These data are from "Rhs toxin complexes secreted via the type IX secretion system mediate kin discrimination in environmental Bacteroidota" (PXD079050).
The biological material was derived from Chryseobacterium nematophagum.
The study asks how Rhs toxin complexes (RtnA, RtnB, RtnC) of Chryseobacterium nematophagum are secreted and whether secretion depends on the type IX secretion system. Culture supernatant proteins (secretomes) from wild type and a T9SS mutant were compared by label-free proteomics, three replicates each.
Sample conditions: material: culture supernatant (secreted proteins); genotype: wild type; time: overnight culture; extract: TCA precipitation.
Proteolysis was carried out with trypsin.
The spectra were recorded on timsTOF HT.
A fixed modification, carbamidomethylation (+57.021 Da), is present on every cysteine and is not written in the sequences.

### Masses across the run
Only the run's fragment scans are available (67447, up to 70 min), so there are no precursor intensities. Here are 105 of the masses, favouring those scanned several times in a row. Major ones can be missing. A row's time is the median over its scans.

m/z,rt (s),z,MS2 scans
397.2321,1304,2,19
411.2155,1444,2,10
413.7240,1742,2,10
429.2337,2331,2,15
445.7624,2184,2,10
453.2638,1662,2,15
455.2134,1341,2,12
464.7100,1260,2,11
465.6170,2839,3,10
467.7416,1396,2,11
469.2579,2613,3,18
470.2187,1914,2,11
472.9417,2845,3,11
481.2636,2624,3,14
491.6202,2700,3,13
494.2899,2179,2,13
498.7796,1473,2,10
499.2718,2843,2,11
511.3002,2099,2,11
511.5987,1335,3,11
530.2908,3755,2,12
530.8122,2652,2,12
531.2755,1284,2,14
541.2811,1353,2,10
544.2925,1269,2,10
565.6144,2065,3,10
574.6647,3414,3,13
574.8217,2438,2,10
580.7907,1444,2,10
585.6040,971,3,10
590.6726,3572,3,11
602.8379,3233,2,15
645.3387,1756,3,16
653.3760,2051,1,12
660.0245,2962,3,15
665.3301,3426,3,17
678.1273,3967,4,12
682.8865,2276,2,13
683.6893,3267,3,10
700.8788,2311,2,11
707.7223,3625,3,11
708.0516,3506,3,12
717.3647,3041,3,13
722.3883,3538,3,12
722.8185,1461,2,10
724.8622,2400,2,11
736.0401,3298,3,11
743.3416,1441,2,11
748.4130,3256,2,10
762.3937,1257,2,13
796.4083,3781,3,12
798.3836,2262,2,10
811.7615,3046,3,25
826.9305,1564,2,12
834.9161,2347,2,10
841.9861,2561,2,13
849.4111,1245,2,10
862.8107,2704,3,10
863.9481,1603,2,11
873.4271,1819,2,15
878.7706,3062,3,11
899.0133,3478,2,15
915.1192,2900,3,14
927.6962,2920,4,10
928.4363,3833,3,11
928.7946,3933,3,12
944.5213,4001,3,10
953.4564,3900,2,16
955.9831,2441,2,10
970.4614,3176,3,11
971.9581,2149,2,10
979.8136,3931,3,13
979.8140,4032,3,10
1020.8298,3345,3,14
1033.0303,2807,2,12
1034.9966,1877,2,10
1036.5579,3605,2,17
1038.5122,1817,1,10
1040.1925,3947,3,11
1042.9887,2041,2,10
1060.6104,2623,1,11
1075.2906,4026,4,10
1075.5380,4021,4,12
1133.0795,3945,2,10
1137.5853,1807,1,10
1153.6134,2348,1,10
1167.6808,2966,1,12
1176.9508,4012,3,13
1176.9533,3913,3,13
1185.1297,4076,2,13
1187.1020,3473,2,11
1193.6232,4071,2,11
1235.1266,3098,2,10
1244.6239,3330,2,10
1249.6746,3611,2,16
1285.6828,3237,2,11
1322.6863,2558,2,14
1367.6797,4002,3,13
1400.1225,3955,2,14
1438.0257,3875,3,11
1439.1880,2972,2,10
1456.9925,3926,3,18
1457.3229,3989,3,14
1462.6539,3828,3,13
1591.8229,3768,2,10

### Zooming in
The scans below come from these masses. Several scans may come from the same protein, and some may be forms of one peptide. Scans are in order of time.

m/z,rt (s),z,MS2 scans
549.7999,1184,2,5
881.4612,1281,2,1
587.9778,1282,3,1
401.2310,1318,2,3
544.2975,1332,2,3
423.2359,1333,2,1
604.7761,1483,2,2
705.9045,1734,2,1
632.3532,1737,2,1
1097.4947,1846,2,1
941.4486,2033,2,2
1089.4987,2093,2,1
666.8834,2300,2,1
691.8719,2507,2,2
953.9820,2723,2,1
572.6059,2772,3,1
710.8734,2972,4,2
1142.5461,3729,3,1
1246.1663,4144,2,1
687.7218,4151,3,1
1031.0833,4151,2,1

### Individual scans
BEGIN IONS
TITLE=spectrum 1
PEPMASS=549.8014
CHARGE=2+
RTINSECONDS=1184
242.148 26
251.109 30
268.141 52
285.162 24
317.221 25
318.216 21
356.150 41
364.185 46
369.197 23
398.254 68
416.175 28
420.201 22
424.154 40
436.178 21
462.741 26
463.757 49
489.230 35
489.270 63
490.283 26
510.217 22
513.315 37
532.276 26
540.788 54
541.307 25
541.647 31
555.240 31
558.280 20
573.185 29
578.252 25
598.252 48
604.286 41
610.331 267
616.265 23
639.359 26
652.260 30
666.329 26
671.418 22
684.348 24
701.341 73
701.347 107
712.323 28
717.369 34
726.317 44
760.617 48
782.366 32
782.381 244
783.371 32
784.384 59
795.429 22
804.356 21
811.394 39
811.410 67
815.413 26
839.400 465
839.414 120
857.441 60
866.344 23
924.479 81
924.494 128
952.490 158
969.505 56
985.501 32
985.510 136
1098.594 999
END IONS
Peaks accounted for: y3 317.221 | y5 489.270 | y6 604.286 | y7 701.347 | y8 857.441 | y9 985.510 | b2 242.148 | b3 398.254 | b5 610.331 | b7 782.381 | b8 839.400 | b8(2+) 420.201 | b9 952.490 | a8 811.410 | a9 924.494 | p-H2O(2+) 540.788 | p 1098.594 | int PN[+0.9840]GDGL 555.240
Putative peptide: IQRPN[+0.9840]GDGLK
Chance of being right: 0.99

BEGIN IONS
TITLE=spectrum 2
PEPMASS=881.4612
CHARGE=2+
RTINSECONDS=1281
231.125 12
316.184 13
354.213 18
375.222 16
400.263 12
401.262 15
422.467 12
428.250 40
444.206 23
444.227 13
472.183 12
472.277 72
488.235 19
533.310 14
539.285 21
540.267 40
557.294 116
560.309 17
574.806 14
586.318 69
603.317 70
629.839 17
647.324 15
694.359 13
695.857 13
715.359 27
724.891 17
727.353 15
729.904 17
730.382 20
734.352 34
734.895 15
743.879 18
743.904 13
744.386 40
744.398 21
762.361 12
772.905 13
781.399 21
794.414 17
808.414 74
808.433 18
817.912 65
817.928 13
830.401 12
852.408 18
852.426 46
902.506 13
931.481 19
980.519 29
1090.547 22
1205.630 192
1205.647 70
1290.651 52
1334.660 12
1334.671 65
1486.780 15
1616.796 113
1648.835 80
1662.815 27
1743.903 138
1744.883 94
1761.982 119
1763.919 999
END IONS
Peaks accounted for: y3 375.222 | y4 472.277 | y5 586.318 | y6 715.359 | y7 852.426 | y8 980.519 | y10 1205.630 | y10(2+) 603.317 | y11 1334.671 | y13(2+) 781.399 | y14 1648.835 | b4 428.250 | b5 557.294 | b11 1290.651 | b12(2+) 694.359 | b13 1486.780 | b13(2+) 743.879 | b14(2+) 808.414 | y9-H2O 1090.547 | b5-H2O 539.285 | b5-NH3 540.267 | b13-H2O(2+) 734.895 | int PQK 354.213 | int SNLE 444.206
Putative peptide: ISNLEPQKHENPVEK
Chance of being right: 0.99

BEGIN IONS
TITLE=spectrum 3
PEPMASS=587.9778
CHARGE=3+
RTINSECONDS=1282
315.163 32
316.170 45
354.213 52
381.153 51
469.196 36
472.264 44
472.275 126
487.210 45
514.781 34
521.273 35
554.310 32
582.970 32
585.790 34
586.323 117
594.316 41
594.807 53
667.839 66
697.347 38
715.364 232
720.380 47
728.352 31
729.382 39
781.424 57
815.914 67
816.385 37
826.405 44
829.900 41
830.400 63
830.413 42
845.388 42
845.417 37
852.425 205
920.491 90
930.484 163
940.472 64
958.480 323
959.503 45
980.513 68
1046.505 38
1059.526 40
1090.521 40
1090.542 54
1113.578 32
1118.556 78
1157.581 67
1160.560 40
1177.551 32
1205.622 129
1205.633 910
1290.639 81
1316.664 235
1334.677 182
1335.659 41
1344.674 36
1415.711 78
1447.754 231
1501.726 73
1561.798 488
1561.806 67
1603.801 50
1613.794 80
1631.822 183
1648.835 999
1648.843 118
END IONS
Same neutral mass as scan 2, at another charge and at about the same time. The peaks in common include scan 2's y4, y5, y6, y7, y8, y10, y11 and y14.
Peaks accounted for: y4 472.275 | y5 586.323 | y6 715.364 | y7 852.425 | y8 980.513 | y10 1205.622 | y11 1334.677 | y11(2+) 667.839 | y12 1447.754 | y13 1561.798 | y13(3+) 521.273 | y14 1648.835 | b3 315.163 | b11 1290.639 | y6-H2O 697.347 | y10-H2O(2+) 594.316 | y10-NH3(2+) 594.807 | y11-H2O 1316.664 | y14-NH3 1631.822 | y14-H2O(2+) 815.914 | int PQK 354.213 | int HEN 381.153
Putative peptide: ISNLEPQKHENPVEK
Chance of being right: 0.99

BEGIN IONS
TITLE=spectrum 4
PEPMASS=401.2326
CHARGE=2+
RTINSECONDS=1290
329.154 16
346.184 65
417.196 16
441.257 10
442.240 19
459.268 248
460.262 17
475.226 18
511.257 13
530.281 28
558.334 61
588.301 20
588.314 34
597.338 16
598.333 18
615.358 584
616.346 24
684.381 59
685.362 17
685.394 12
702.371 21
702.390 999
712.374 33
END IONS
Peaks accounted for: y3 346.184 | y4 459.268 | y5 558.334 | y6 615.358 | y7 702.390 | y3-NH3 329.154 | y4-H2O 441.257 | y4-NH3 442.240 | y6-NH3 598.333 | y7-H2O 684.381 | y7-NH3 685.362
Putative peptide: VSGVLNGR
Chance of being right: 0.99

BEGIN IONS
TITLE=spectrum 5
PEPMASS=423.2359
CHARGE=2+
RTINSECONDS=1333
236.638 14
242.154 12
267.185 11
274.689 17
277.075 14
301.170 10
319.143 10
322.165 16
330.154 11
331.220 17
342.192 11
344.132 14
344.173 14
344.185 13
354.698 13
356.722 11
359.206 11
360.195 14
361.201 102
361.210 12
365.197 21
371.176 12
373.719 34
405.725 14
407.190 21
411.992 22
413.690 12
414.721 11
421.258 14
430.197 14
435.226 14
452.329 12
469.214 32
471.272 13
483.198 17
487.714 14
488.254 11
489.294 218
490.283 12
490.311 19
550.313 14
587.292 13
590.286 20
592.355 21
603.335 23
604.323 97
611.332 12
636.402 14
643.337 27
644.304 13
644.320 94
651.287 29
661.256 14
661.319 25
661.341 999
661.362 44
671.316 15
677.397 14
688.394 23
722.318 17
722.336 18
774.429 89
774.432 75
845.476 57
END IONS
Peaks accounted for: y2 361.201 | y3 489.294 | y4 604.323 | y5 661.341 | y6 774.429 | b3 242.154 | y2-NH3 344.173 | y4-NH3 587.292 | y5-H2O 643.337 | y5-NH3 644.320 | y5-H2O(2+) 322.165 | p-NH3(2+) 414.721
Putative peptide: AIGDKWR
Chance of being right: 0.99

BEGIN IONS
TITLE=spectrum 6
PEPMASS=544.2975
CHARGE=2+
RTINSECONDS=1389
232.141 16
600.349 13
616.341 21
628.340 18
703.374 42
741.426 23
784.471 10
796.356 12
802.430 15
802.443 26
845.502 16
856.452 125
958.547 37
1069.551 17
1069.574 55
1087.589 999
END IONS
Peaks accounted for: y2 232.141 | y6 616.341 | y7 703.374 | y8 802.443 | y9 958.547 | b6 628.340 | b7 741.426 | b8 856.452 | a6 600.349 | p 1087.589
Putative peptide: ERVSGVLN[+0.9840]GR
Chance of being right: 0.99

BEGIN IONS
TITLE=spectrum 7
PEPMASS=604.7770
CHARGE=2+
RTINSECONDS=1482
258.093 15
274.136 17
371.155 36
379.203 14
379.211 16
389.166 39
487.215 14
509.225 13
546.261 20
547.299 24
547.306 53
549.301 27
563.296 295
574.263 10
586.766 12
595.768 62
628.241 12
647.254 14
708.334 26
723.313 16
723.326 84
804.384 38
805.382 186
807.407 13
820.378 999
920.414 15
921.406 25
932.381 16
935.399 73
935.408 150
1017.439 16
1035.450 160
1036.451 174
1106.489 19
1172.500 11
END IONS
Peaks accounted for: y3 379.211 | y5 563.296 | y6 723.326 | y7 820.378 | y8 935.408 | y9 1036.451 | b3 274.136 | b4 389.166 | y5-NH3 546.261 | b4-H2O 371.155 | b6-H2O 628.241 | p-H2O(2+) 595.768 | int PC 258.093
Putative peptide: TATDPCPSGFR
Chance of being right: 0.99

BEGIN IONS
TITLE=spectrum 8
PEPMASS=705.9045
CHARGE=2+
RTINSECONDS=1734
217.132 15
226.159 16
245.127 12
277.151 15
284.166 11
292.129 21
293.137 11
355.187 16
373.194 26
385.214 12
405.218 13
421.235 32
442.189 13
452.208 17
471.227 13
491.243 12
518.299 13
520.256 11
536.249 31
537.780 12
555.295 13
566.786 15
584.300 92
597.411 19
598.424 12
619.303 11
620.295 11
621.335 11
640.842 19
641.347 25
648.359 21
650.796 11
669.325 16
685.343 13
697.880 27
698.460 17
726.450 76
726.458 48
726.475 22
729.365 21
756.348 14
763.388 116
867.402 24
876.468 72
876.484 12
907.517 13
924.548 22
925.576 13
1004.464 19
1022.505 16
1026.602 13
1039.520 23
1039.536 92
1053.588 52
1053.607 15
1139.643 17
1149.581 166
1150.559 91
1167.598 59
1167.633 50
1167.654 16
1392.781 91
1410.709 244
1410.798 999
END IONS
Peaks accounted for: y6 685.343 | b5 597.411 | b6 726.450 | b8 924.548 | b9 1053.588 | b10 1167.633 | b8-NH3 907.517 | b9-H2O(2+) 518.299 | a10 1139.643 | p 1410.798
Putative peptide: RTILIEPTENPK
Chance of being right: 0.90
Likely co-fragmented peptide: MIQYLDNIHHK (2+, m/z 706.37): b4 536.249 | y5 648.359 | y7 876.468 | y8 1039.536

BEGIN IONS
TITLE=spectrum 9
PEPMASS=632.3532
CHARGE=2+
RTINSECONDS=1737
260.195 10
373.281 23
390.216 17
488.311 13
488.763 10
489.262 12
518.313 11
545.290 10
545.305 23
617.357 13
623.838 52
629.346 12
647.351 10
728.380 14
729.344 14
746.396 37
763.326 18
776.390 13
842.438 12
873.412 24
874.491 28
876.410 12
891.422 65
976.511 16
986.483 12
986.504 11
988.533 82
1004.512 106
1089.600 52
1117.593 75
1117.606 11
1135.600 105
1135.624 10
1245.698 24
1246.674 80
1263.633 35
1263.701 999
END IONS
Peaks accounted for: none
Putative peptide: no confident match

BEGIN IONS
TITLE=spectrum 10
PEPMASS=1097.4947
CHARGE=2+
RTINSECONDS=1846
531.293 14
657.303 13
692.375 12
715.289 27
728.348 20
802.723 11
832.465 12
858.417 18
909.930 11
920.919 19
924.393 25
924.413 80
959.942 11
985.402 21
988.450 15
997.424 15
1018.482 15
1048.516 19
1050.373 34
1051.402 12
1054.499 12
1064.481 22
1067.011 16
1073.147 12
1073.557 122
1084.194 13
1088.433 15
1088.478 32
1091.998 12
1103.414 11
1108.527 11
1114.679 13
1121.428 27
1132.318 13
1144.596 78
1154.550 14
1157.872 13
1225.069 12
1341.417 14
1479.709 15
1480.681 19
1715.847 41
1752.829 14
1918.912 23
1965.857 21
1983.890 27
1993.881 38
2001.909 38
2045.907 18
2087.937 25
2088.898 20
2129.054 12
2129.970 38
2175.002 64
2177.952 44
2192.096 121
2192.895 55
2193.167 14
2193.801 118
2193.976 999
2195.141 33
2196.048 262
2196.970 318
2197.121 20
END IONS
Peaks accounted for: y5 531.293 | y8 832.465 | y11 1073.557 | y12 1144.596 | y17 1715.847 | y17(2+) 858.417 | b9 1050.373 | b10 1121.428 | b10-H2O 1103.414 | p-H2O(2+) 1088.478 | p 2193.976
Putative peptide: EM[+15.9949]SDPNM[+15.9949]NVAPGSTSLGVEAR
Chance of being right: 0.90

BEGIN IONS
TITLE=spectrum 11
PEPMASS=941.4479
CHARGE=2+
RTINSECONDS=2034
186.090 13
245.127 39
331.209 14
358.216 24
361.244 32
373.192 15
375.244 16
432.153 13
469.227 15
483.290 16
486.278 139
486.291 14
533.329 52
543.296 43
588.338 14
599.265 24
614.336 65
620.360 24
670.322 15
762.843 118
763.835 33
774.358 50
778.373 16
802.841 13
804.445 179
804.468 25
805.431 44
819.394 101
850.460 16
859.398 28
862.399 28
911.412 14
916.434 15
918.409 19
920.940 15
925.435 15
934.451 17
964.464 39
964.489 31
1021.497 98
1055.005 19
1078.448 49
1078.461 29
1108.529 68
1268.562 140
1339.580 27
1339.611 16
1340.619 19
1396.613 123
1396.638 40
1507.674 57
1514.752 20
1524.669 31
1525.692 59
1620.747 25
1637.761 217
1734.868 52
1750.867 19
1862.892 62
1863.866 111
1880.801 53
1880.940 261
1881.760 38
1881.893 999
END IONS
Peaks accounted for: y3 361.244 | y5 533.329 | y6 620.360 | y8 804.445 | y9 964.489 | y10 1021.497 | y11 1108.529 | y12 1268.562 | y13 1339.611 | y14 1396.613 | y15 1524.669 | y15(2+) 762.843 | y16 1637.761 | y16(2+) 819.394 | y17 1750.867 | b3 358.216 | b4 486.278 | b5 543.296 | b6 614.336 | b7 774.358 | b9 918.409 | b10 1078.448 | y16-NH3 1620.747 | p 1881.893 | int CPSS 432.153 | y13 isotope 1340.619
Putative peptide: MLLQGACSGCPSSTATLK
Chance of being right: 0.99

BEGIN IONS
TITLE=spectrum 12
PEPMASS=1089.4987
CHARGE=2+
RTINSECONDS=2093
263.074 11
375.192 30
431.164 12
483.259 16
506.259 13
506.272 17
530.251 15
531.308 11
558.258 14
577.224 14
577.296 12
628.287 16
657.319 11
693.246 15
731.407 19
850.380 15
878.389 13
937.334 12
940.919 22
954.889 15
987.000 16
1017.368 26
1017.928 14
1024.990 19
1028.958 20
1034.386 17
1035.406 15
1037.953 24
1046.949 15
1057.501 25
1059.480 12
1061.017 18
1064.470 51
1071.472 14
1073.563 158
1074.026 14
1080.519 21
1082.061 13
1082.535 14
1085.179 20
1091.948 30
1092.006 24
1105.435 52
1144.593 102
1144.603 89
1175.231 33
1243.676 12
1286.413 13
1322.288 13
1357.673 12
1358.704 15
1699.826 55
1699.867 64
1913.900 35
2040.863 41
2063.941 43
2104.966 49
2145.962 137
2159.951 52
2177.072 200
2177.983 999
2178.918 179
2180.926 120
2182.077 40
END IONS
Against scan 10, the neutral mass is about 15.99 Da lighter. Shared peaks include that scan's y11 and y12. Moved by the same mass: that scan's b9 to 1034.386, b10 to 1105.435, y17 to 1699.826.
Peaks accounted for: y3 375.192 | y7 731.407 | y11 1073.563 | y12 1144.593 | y13 1243.676 | y17 1699.826 | y20(2+) 1024.990 | b9 1034.386 | b10 1105.435 | b9-NH3 1017.368 | p-CH4SO(2+) 1057.501 | p 2177.983
Putative peptide: EM[+15.9949]SDPNMNVAPGSTSLGVEAR
Chance of being right: 0.65
Runners-up: EMSDPNM[+15.9949]NVAPGSTSLGVEAR (0.25)
The fragments leave the site open.

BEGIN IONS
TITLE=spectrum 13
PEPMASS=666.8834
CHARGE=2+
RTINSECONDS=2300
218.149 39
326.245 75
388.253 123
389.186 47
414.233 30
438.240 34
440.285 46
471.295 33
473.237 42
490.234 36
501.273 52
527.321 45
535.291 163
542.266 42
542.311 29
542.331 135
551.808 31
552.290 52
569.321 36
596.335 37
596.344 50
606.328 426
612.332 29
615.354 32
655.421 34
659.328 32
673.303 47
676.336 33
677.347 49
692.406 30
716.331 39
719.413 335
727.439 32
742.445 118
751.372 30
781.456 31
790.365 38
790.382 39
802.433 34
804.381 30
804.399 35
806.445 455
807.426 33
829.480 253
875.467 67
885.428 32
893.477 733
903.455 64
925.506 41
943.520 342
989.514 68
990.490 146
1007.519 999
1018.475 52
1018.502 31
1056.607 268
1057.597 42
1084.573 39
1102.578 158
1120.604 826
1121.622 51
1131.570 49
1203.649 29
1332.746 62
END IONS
Peaks accounted for: y2 218.149 | y4 388.253 | y5 535.291 | y6 606.328 | y7 719.413 | y8 806.445 | y9 893.477 | y10 1007.519 | y11 1120.604 | b3 326.245 | b4 440.285 | b5 527.321 | b7 727.439 | y5-CH4SO 471.295 | y6-CH4SO 542.331 | y8-CH4SO 742.445 | y9-CH4SO 829.480 | y9-H2O 875.467 | y9-H2O(2+) 438.240 | y10-CH4SO 943.520 | y10-H2O 989.514 | y10-NH3 990.490 | y11-CH4SO 1056.607 | y11-NH3(2+) 552.290 | b6-H2O 596.344 | int AM[+15.9949]AV 389.186
Putative peptide: VIINSSIAM[+15.9949]AVAK
Chance of being right: 0.99

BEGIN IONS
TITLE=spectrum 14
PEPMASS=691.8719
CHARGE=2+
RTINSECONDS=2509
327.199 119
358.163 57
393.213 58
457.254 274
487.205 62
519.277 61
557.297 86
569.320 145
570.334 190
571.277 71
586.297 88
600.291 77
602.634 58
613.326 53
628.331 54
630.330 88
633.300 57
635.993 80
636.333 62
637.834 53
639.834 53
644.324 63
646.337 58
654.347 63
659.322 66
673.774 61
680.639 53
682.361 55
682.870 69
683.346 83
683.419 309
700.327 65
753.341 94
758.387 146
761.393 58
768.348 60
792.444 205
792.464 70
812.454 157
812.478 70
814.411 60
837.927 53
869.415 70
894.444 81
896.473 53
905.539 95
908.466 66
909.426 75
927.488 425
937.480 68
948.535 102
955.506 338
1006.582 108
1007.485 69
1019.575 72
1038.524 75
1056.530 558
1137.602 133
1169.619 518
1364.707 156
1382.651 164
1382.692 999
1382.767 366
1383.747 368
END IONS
Peaks accounted for: y4 457.254 | y5 570.334 | y6 683.419 | y7 812.454 | y8 927.488 | y9 1056.530 | y10 1169.619 | b3 327.199 | b5 571.277 | b6 700.327 | y9-H2O 1038.524 | b8-H2O 908.466 | p-H2O(2+) 682.870 | p-NH3(2+) 683.346 | int IED 358.163 | int IEDE 487.205
Putative peptide: NVIEDELLANPR
Chance of being right: 0.99

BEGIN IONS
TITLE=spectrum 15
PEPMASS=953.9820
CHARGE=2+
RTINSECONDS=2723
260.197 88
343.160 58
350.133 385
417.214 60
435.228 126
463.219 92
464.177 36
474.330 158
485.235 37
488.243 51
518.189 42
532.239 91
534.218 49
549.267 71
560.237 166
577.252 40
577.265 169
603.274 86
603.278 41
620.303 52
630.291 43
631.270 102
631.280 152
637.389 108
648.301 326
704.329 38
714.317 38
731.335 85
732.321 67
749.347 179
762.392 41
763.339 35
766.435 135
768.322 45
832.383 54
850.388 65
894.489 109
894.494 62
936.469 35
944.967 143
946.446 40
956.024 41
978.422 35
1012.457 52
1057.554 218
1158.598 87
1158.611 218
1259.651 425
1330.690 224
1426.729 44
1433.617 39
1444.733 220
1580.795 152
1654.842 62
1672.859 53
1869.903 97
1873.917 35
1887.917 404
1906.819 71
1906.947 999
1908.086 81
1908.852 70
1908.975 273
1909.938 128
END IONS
Peaks accounted for: y2 260.197 | y4 474.330 | y5 637.389 | y6 766.435 | y7 894.494 | y8 1057.554 | y9 1158.598 | y10 1259.651 | y11 1330.690 | y12 1444.733 | y14 1672.859 | b3 350.133 | b4 463.219 | b5 577.265 | b6 648.301 | b7 749.347 | b8 850.388 | b12 1433.617 | y12-H2O 1426.729 | y14-H2O 1654.842 | b5-NH3 560.237 | b6-H2O 630.291 | b6-NH3 631.270 | b7-H2O 731.335 | b7-NH3 732.321 | b8-H2O 832.383 | a4 435.228 | a5 549.267 | a6 620.303 | p-H2O(2+) 944.967 | p 1906.947 | int DLN 343.160
Putative peptide: YADLNATTYQEYTILK
Chance of being right: 0.99

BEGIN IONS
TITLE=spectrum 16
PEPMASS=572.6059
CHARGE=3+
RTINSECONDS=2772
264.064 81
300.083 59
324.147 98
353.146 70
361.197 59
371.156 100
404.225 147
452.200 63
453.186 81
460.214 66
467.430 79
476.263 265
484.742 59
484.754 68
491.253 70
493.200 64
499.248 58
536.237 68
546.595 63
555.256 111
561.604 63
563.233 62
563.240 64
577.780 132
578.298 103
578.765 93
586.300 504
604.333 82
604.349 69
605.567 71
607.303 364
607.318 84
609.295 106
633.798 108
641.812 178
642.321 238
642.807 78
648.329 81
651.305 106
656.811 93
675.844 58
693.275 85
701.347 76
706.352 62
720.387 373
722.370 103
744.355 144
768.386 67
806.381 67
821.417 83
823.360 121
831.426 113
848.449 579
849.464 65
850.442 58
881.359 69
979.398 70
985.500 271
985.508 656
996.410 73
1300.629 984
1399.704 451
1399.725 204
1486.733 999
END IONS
Peaks accounted for: y4 476.263 | y5 607.303 | y6 720.387 | y7 848.449 | y8 985.508 | y9(2+) 586.300 | y10 1300.629 | y11 1399.704 | y12 1486.733 | b8 996.410 | b9(2+) 555.256 | y7-NH3 831.426 | y8-NH3(2+) 484.742 | y9-NH3(2+) 577.780 | y10-H2O(2+) 641.812 | b3-NH3 300.083 | b8-NH3 979.398 | int WH 324.147 | int EWH 453.186
Putative peptide: DNSVEWHQIMMAVR
Chance of being right: 0.99

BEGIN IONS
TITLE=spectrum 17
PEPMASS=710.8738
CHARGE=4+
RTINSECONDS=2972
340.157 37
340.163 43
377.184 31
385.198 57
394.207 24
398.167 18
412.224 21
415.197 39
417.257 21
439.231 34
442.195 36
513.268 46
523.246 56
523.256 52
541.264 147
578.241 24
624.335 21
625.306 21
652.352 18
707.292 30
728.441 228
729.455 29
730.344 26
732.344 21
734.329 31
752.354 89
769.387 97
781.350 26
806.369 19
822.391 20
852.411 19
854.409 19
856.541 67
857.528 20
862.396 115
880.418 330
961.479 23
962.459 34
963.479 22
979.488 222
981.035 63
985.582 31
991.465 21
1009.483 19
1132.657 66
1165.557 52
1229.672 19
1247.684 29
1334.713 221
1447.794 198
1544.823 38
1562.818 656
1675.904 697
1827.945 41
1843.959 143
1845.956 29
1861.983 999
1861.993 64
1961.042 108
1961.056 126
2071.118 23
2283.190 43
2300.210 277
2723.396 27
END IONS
Peaks accounted for: y3 417.257 | y6 728.441 | y7 856.541 | y8 985.582 | y9 1132.657 | y10 1247.684 | y10(2+) 624.335 | y11 1334.713 | y12 1447.794 | y13 1562.818 | y14 1675.904 | y15 1861.983 | y16 1961.056 | y16(2+) 981.035 | y19 2300.210 | b5 412.224 | b6 541.264 | b8 752.354 | b9 880.418 | b10 979.488 | b11 1165.557 | y10-H2O 1229.672 | y13-H2O 1544.823 | y15-H2O 1843.959 | y17-H2O 2071.118 | y19-NH3 2283.190 | y24-H2O 2723.396 | b5-H2O 394.207 | b6-H2O 523.246 | b9-H2O 862.396 | b10-H2O 961.479 | b10-NH3 962.459 | a6 513.268 | int PNQ 340.163 | int WID 415.197 | int PNQV 439.231 | int TEPN 442.195
Putative peptide: VGGPTEPNQVWIDLSDFEKPTINKR
Chance of being right: 0.99

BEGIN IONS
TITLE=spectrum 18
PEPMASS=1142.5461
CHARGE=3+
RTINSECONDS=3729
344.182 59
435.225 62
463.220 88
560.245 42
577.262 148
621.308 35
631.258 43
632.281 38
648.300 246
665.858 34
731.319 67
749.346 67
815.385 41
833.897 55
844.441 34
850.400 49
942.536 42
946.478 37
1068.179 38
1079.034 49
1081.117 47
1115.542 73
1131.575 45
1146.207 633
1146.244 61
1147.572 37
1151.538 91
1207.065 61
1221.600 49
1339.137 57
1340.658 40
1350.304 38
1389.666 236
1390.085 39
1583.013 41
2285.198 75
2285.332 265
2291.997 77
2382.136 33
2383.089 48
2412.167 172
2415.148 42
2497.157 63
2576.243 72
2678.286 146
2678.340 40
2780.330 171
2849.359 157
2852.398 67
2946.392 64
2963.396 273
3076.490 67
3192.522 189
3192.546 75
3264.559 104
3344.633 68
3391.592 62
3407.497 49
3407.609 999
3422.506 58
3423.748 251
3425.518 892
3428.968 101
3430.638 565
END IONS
Against scan 15, the neutral mass is about 1518.67 Da heavier. Recurring here: scan 15's b4, b5, b6, b7 and b8. Shifted by that mass: that scan's y8 to 2576.243 (y20 here), y11 to 2849.359 (y23 here), y12 to 2963.396 (y24 here).
Peaks accounted for: y15(2+) 946.478 | y19(2+) 1207.065 | y20 2576.243 | y21(2+) 1339.137 | y22(2+) 1389.666 | y23 2849.359 | y24 2963.396 | y25 3076.490 | b4 463.220 | b5 577.262 | b6 648.300 | b7 749.346 | b8 850.400 | b20 2383.089 | b21 2497.157 | y24-NH3 2946.392 | b5-NH3 560.245 | a4 435.225
Putative peptide: YADLNATTYQEYTILKDSEYNFNFFNLK
Chance of being right: 0.90

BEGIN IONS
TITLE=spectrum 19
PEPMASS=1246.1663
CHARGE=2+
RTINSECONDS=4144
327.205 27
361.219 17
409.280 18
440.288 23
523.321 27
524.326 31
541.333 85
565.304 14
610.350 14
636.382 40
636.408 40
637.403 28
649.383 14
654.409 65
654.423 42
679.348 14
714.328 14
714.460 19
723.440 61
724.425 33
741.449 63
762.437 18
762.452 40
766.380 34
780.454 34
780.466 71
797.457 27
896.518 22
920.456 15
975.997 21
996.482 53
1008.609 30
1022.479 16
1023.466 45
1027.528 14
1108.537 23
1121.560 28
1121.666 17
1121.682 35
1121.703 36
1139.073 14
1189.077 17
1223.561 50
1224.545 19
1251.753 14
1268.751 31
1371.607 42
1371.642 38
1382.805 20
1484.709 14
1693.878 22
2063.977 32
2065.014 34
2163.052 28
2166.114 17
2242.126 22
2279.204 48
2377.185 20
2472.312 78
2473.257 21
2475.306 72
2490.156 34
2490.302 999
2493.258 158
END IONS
Peaks accounted for: y3 361.219 | y5 565.304 | y6 679.348 | y7 766.380 | y11 1108.537 | y12 1223.561 | y16 1693.878 | y19(2+) 975.997 | b3 327.205 | b4 440.288 | b5 541.333 | b6 654.423 | b7 741.449 | b10 1008.609 | b11 1121.703 | b12 1268.751 | b5-H2O 523.321 | b6-H2O 636.408 | b6-NH3 637.403 | b7-H2O 723.440 | b7-NH3 724.425 | b8-H2O 780.466 | b12-NH3 1251.753
Putative peptide: NVLLTLSGPLLFN[+0.9840]GGDLSNGFSVR
Chance of being right: 0.95

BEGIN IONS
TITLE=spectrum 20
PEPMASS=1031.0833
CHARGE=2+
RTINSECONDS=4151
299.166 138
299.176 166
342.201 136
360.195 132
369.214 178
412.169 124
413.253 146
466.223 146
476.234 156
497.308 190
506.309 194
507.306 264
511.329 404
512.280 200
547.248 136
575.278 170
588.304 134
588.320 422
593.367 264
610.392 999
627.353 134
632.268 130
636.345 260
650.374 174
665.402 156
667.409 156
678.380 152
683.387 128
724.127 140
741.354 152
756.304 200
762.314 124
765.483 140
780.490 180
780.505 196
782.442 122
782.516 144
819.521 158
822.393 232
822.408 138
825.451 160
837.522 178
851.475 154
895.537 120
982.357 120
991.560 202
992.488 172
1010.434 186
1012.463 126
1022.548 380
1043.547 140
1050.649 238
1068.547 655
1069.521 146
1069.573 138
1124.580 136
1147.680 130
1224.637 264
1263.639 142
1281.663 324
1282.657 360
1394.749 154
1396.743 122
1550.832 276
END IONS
Peaks accounted for: y4 506.309 | y10 1068.547 | y12 1224.637 | y13 1281.663 | y14 1394.749 | y16 1550.832 | y17(2+) 825.451 | b3 299.176 | b5 511.329 | b6 610.392 | b7 667.409 | b8 780.505 | b9 837.522 | b12 1050.649 | y13-H2O 1263.639 | b6-NH3 593.367 | b9-H2O 819.521 | y13 isotope 1282.657
Putative peptide: ANILVVGLGGVGSFAAEFLAR
Chance of being right: 0.99

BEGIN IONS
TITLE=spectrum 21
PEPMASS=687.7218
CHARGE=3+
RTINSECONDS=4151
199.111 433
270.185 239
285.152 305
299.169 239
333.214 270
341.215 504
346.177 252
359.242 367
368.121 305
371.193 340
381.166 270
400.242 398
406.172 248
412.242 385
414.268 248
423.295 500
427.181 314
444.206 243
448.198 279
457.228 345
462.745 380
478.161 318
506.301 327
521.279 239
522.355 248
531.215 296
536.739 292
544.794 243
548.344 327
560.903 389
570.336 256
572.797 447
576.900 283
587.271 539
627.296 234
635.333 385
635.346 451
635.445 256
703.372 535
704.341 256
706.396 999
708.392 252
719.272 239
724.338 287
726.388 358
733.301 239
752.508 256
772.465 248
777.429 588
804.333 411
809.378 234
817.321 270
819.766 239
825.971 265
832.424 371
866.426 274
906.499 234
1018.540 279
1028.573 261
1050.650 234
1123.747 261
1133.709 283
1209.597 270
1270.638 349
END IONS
The same neutral mass as scan 20, at another charge and at about the same time. Shared peaks include scan 20's b3, b12 and y4.
Peaks accounted for: y3 359.242 | y4 506.301 | y5 635.346 | y6 706.396 | y7 777.429 | y8(2+) 462.745 | y15(2+) 726.388 | b3 299.169 | b12 1050.650 | y8-H2O 906.499
Putative peptide: ANILVVGLGGVGSFAAEFLAR
Chance of being right: 0.90

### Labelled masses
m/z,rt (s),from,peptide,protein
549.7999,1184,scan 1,IQRPN[+0.9840]GDGLK,Cytochrome c domain-containing protein (A0A3M7L613)
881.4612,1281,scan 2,ISNLEPQKHENPVEK,NifU family protein (A0A3M7L5M2)
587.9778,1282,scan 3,ISNLEPQKHENPVEK,NifU family protein (A0A3M7L5M2)
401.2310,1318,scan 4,VSGVLNGR,Fibrobacter succinogenes major paralogous domain-containing protein (A0A3M7LC58)
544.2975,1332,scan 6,ERVSGVLN[+0.9840]GR,Fibrobacter succinogenes major paralogous domain-containing protein (A0A3M7LC58)
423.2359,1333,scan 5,AIGDKWR,HmuY protein (A0A3M7L735)
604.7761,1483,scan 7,TATDPCPSGFR,Fibrobacter succinogenes major paralogous domain-containing protein (A0A3M7LC58)
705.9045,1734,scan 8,RTILIEPTENPK,NifU family protein (A0A3M7L5M2)
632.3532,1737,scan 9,unlabelled,-
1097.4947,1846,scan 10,EM[+15.9949]SDPNM[+15.9949]NVAPGSTSLGVEAR,HmuY protein (A0A3M7L735)
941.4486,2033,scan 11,MLLQGACSGCPSSTATLK,NifU family protein (A0A3M7L5M2)
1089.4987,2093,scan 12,EM[+15.9949]SDPNMNVAPGSTSLGVEAR (site uncertain),HmuY protein (A0A3M7L735)
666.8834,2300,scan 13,VIINSSIAM[+15.9949]AVAK,HmuY protein (A0A3M7L735)
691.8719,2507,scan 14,NVIEDELLANPR,NifU family protein (A0A3M7L5M2)
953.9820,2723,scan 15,YADLNATTYQEYTILK,HmuY protein (A0A3M7L735)
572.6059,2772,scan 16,DNSVEWHQIMMAVR,NifU family protein (A0A3M7L5M2)
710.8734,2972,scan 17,VGGPTEPNQVWIDLSDFEKPTINKR,HmuY protein (A0A3M7L735)
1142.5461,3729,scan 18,YADLNATTYQEYTILKDSEYNFNFFNLK,HmuY protein (A0A3M7L735)
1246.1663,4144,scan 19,NVLLTLSGPLLFN[+0.9840]GGDLSNGFSVR,Fibrobacter succinogenes major paralogous domain-containing protein (A0A3M7LC58)
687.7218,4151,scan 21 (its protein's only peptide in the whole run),ANILVVGLGGVGSFAAEFLAR,tRNA threonylcarbamoyladenosine dehydratase (A0A3M7LEP2) (rests on one peptide)
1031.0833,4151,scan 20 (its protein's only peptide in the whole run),ANILVVGLGGVGSFAAEFLAR,tRNA threonylcarbamoyladenosine dehydratase (A0A3M7LEP2) (rests on one peptide)

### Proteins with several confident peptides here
- Scans 2, 3, 8, 11, 14 and 16: 5 peptides of NifU family protein (D1631_16100, A0A3M7L5M2). These scans cover residues 2-13, 80-91, 166-179, 192-206 and 252-269 of its 292 residues.
- Scans 4, 6, 7 and 19: 4 peptides of Fibrobacter succinogenes major paralogous domain-containing protein (D1632_15975, A0A3M7LC58). These scans cover residues 439-449, 501-510 and 527-550 of its 554 residues.
- Scans 5, 10, 12, 13, 15, 17 and 18: 6 peptides of HmuY protein (D1632_13140, A0A3M7L735). These scans cover residues 41-65, 80-92, 161-181, 199-226 and 311-317 of its 370 residues.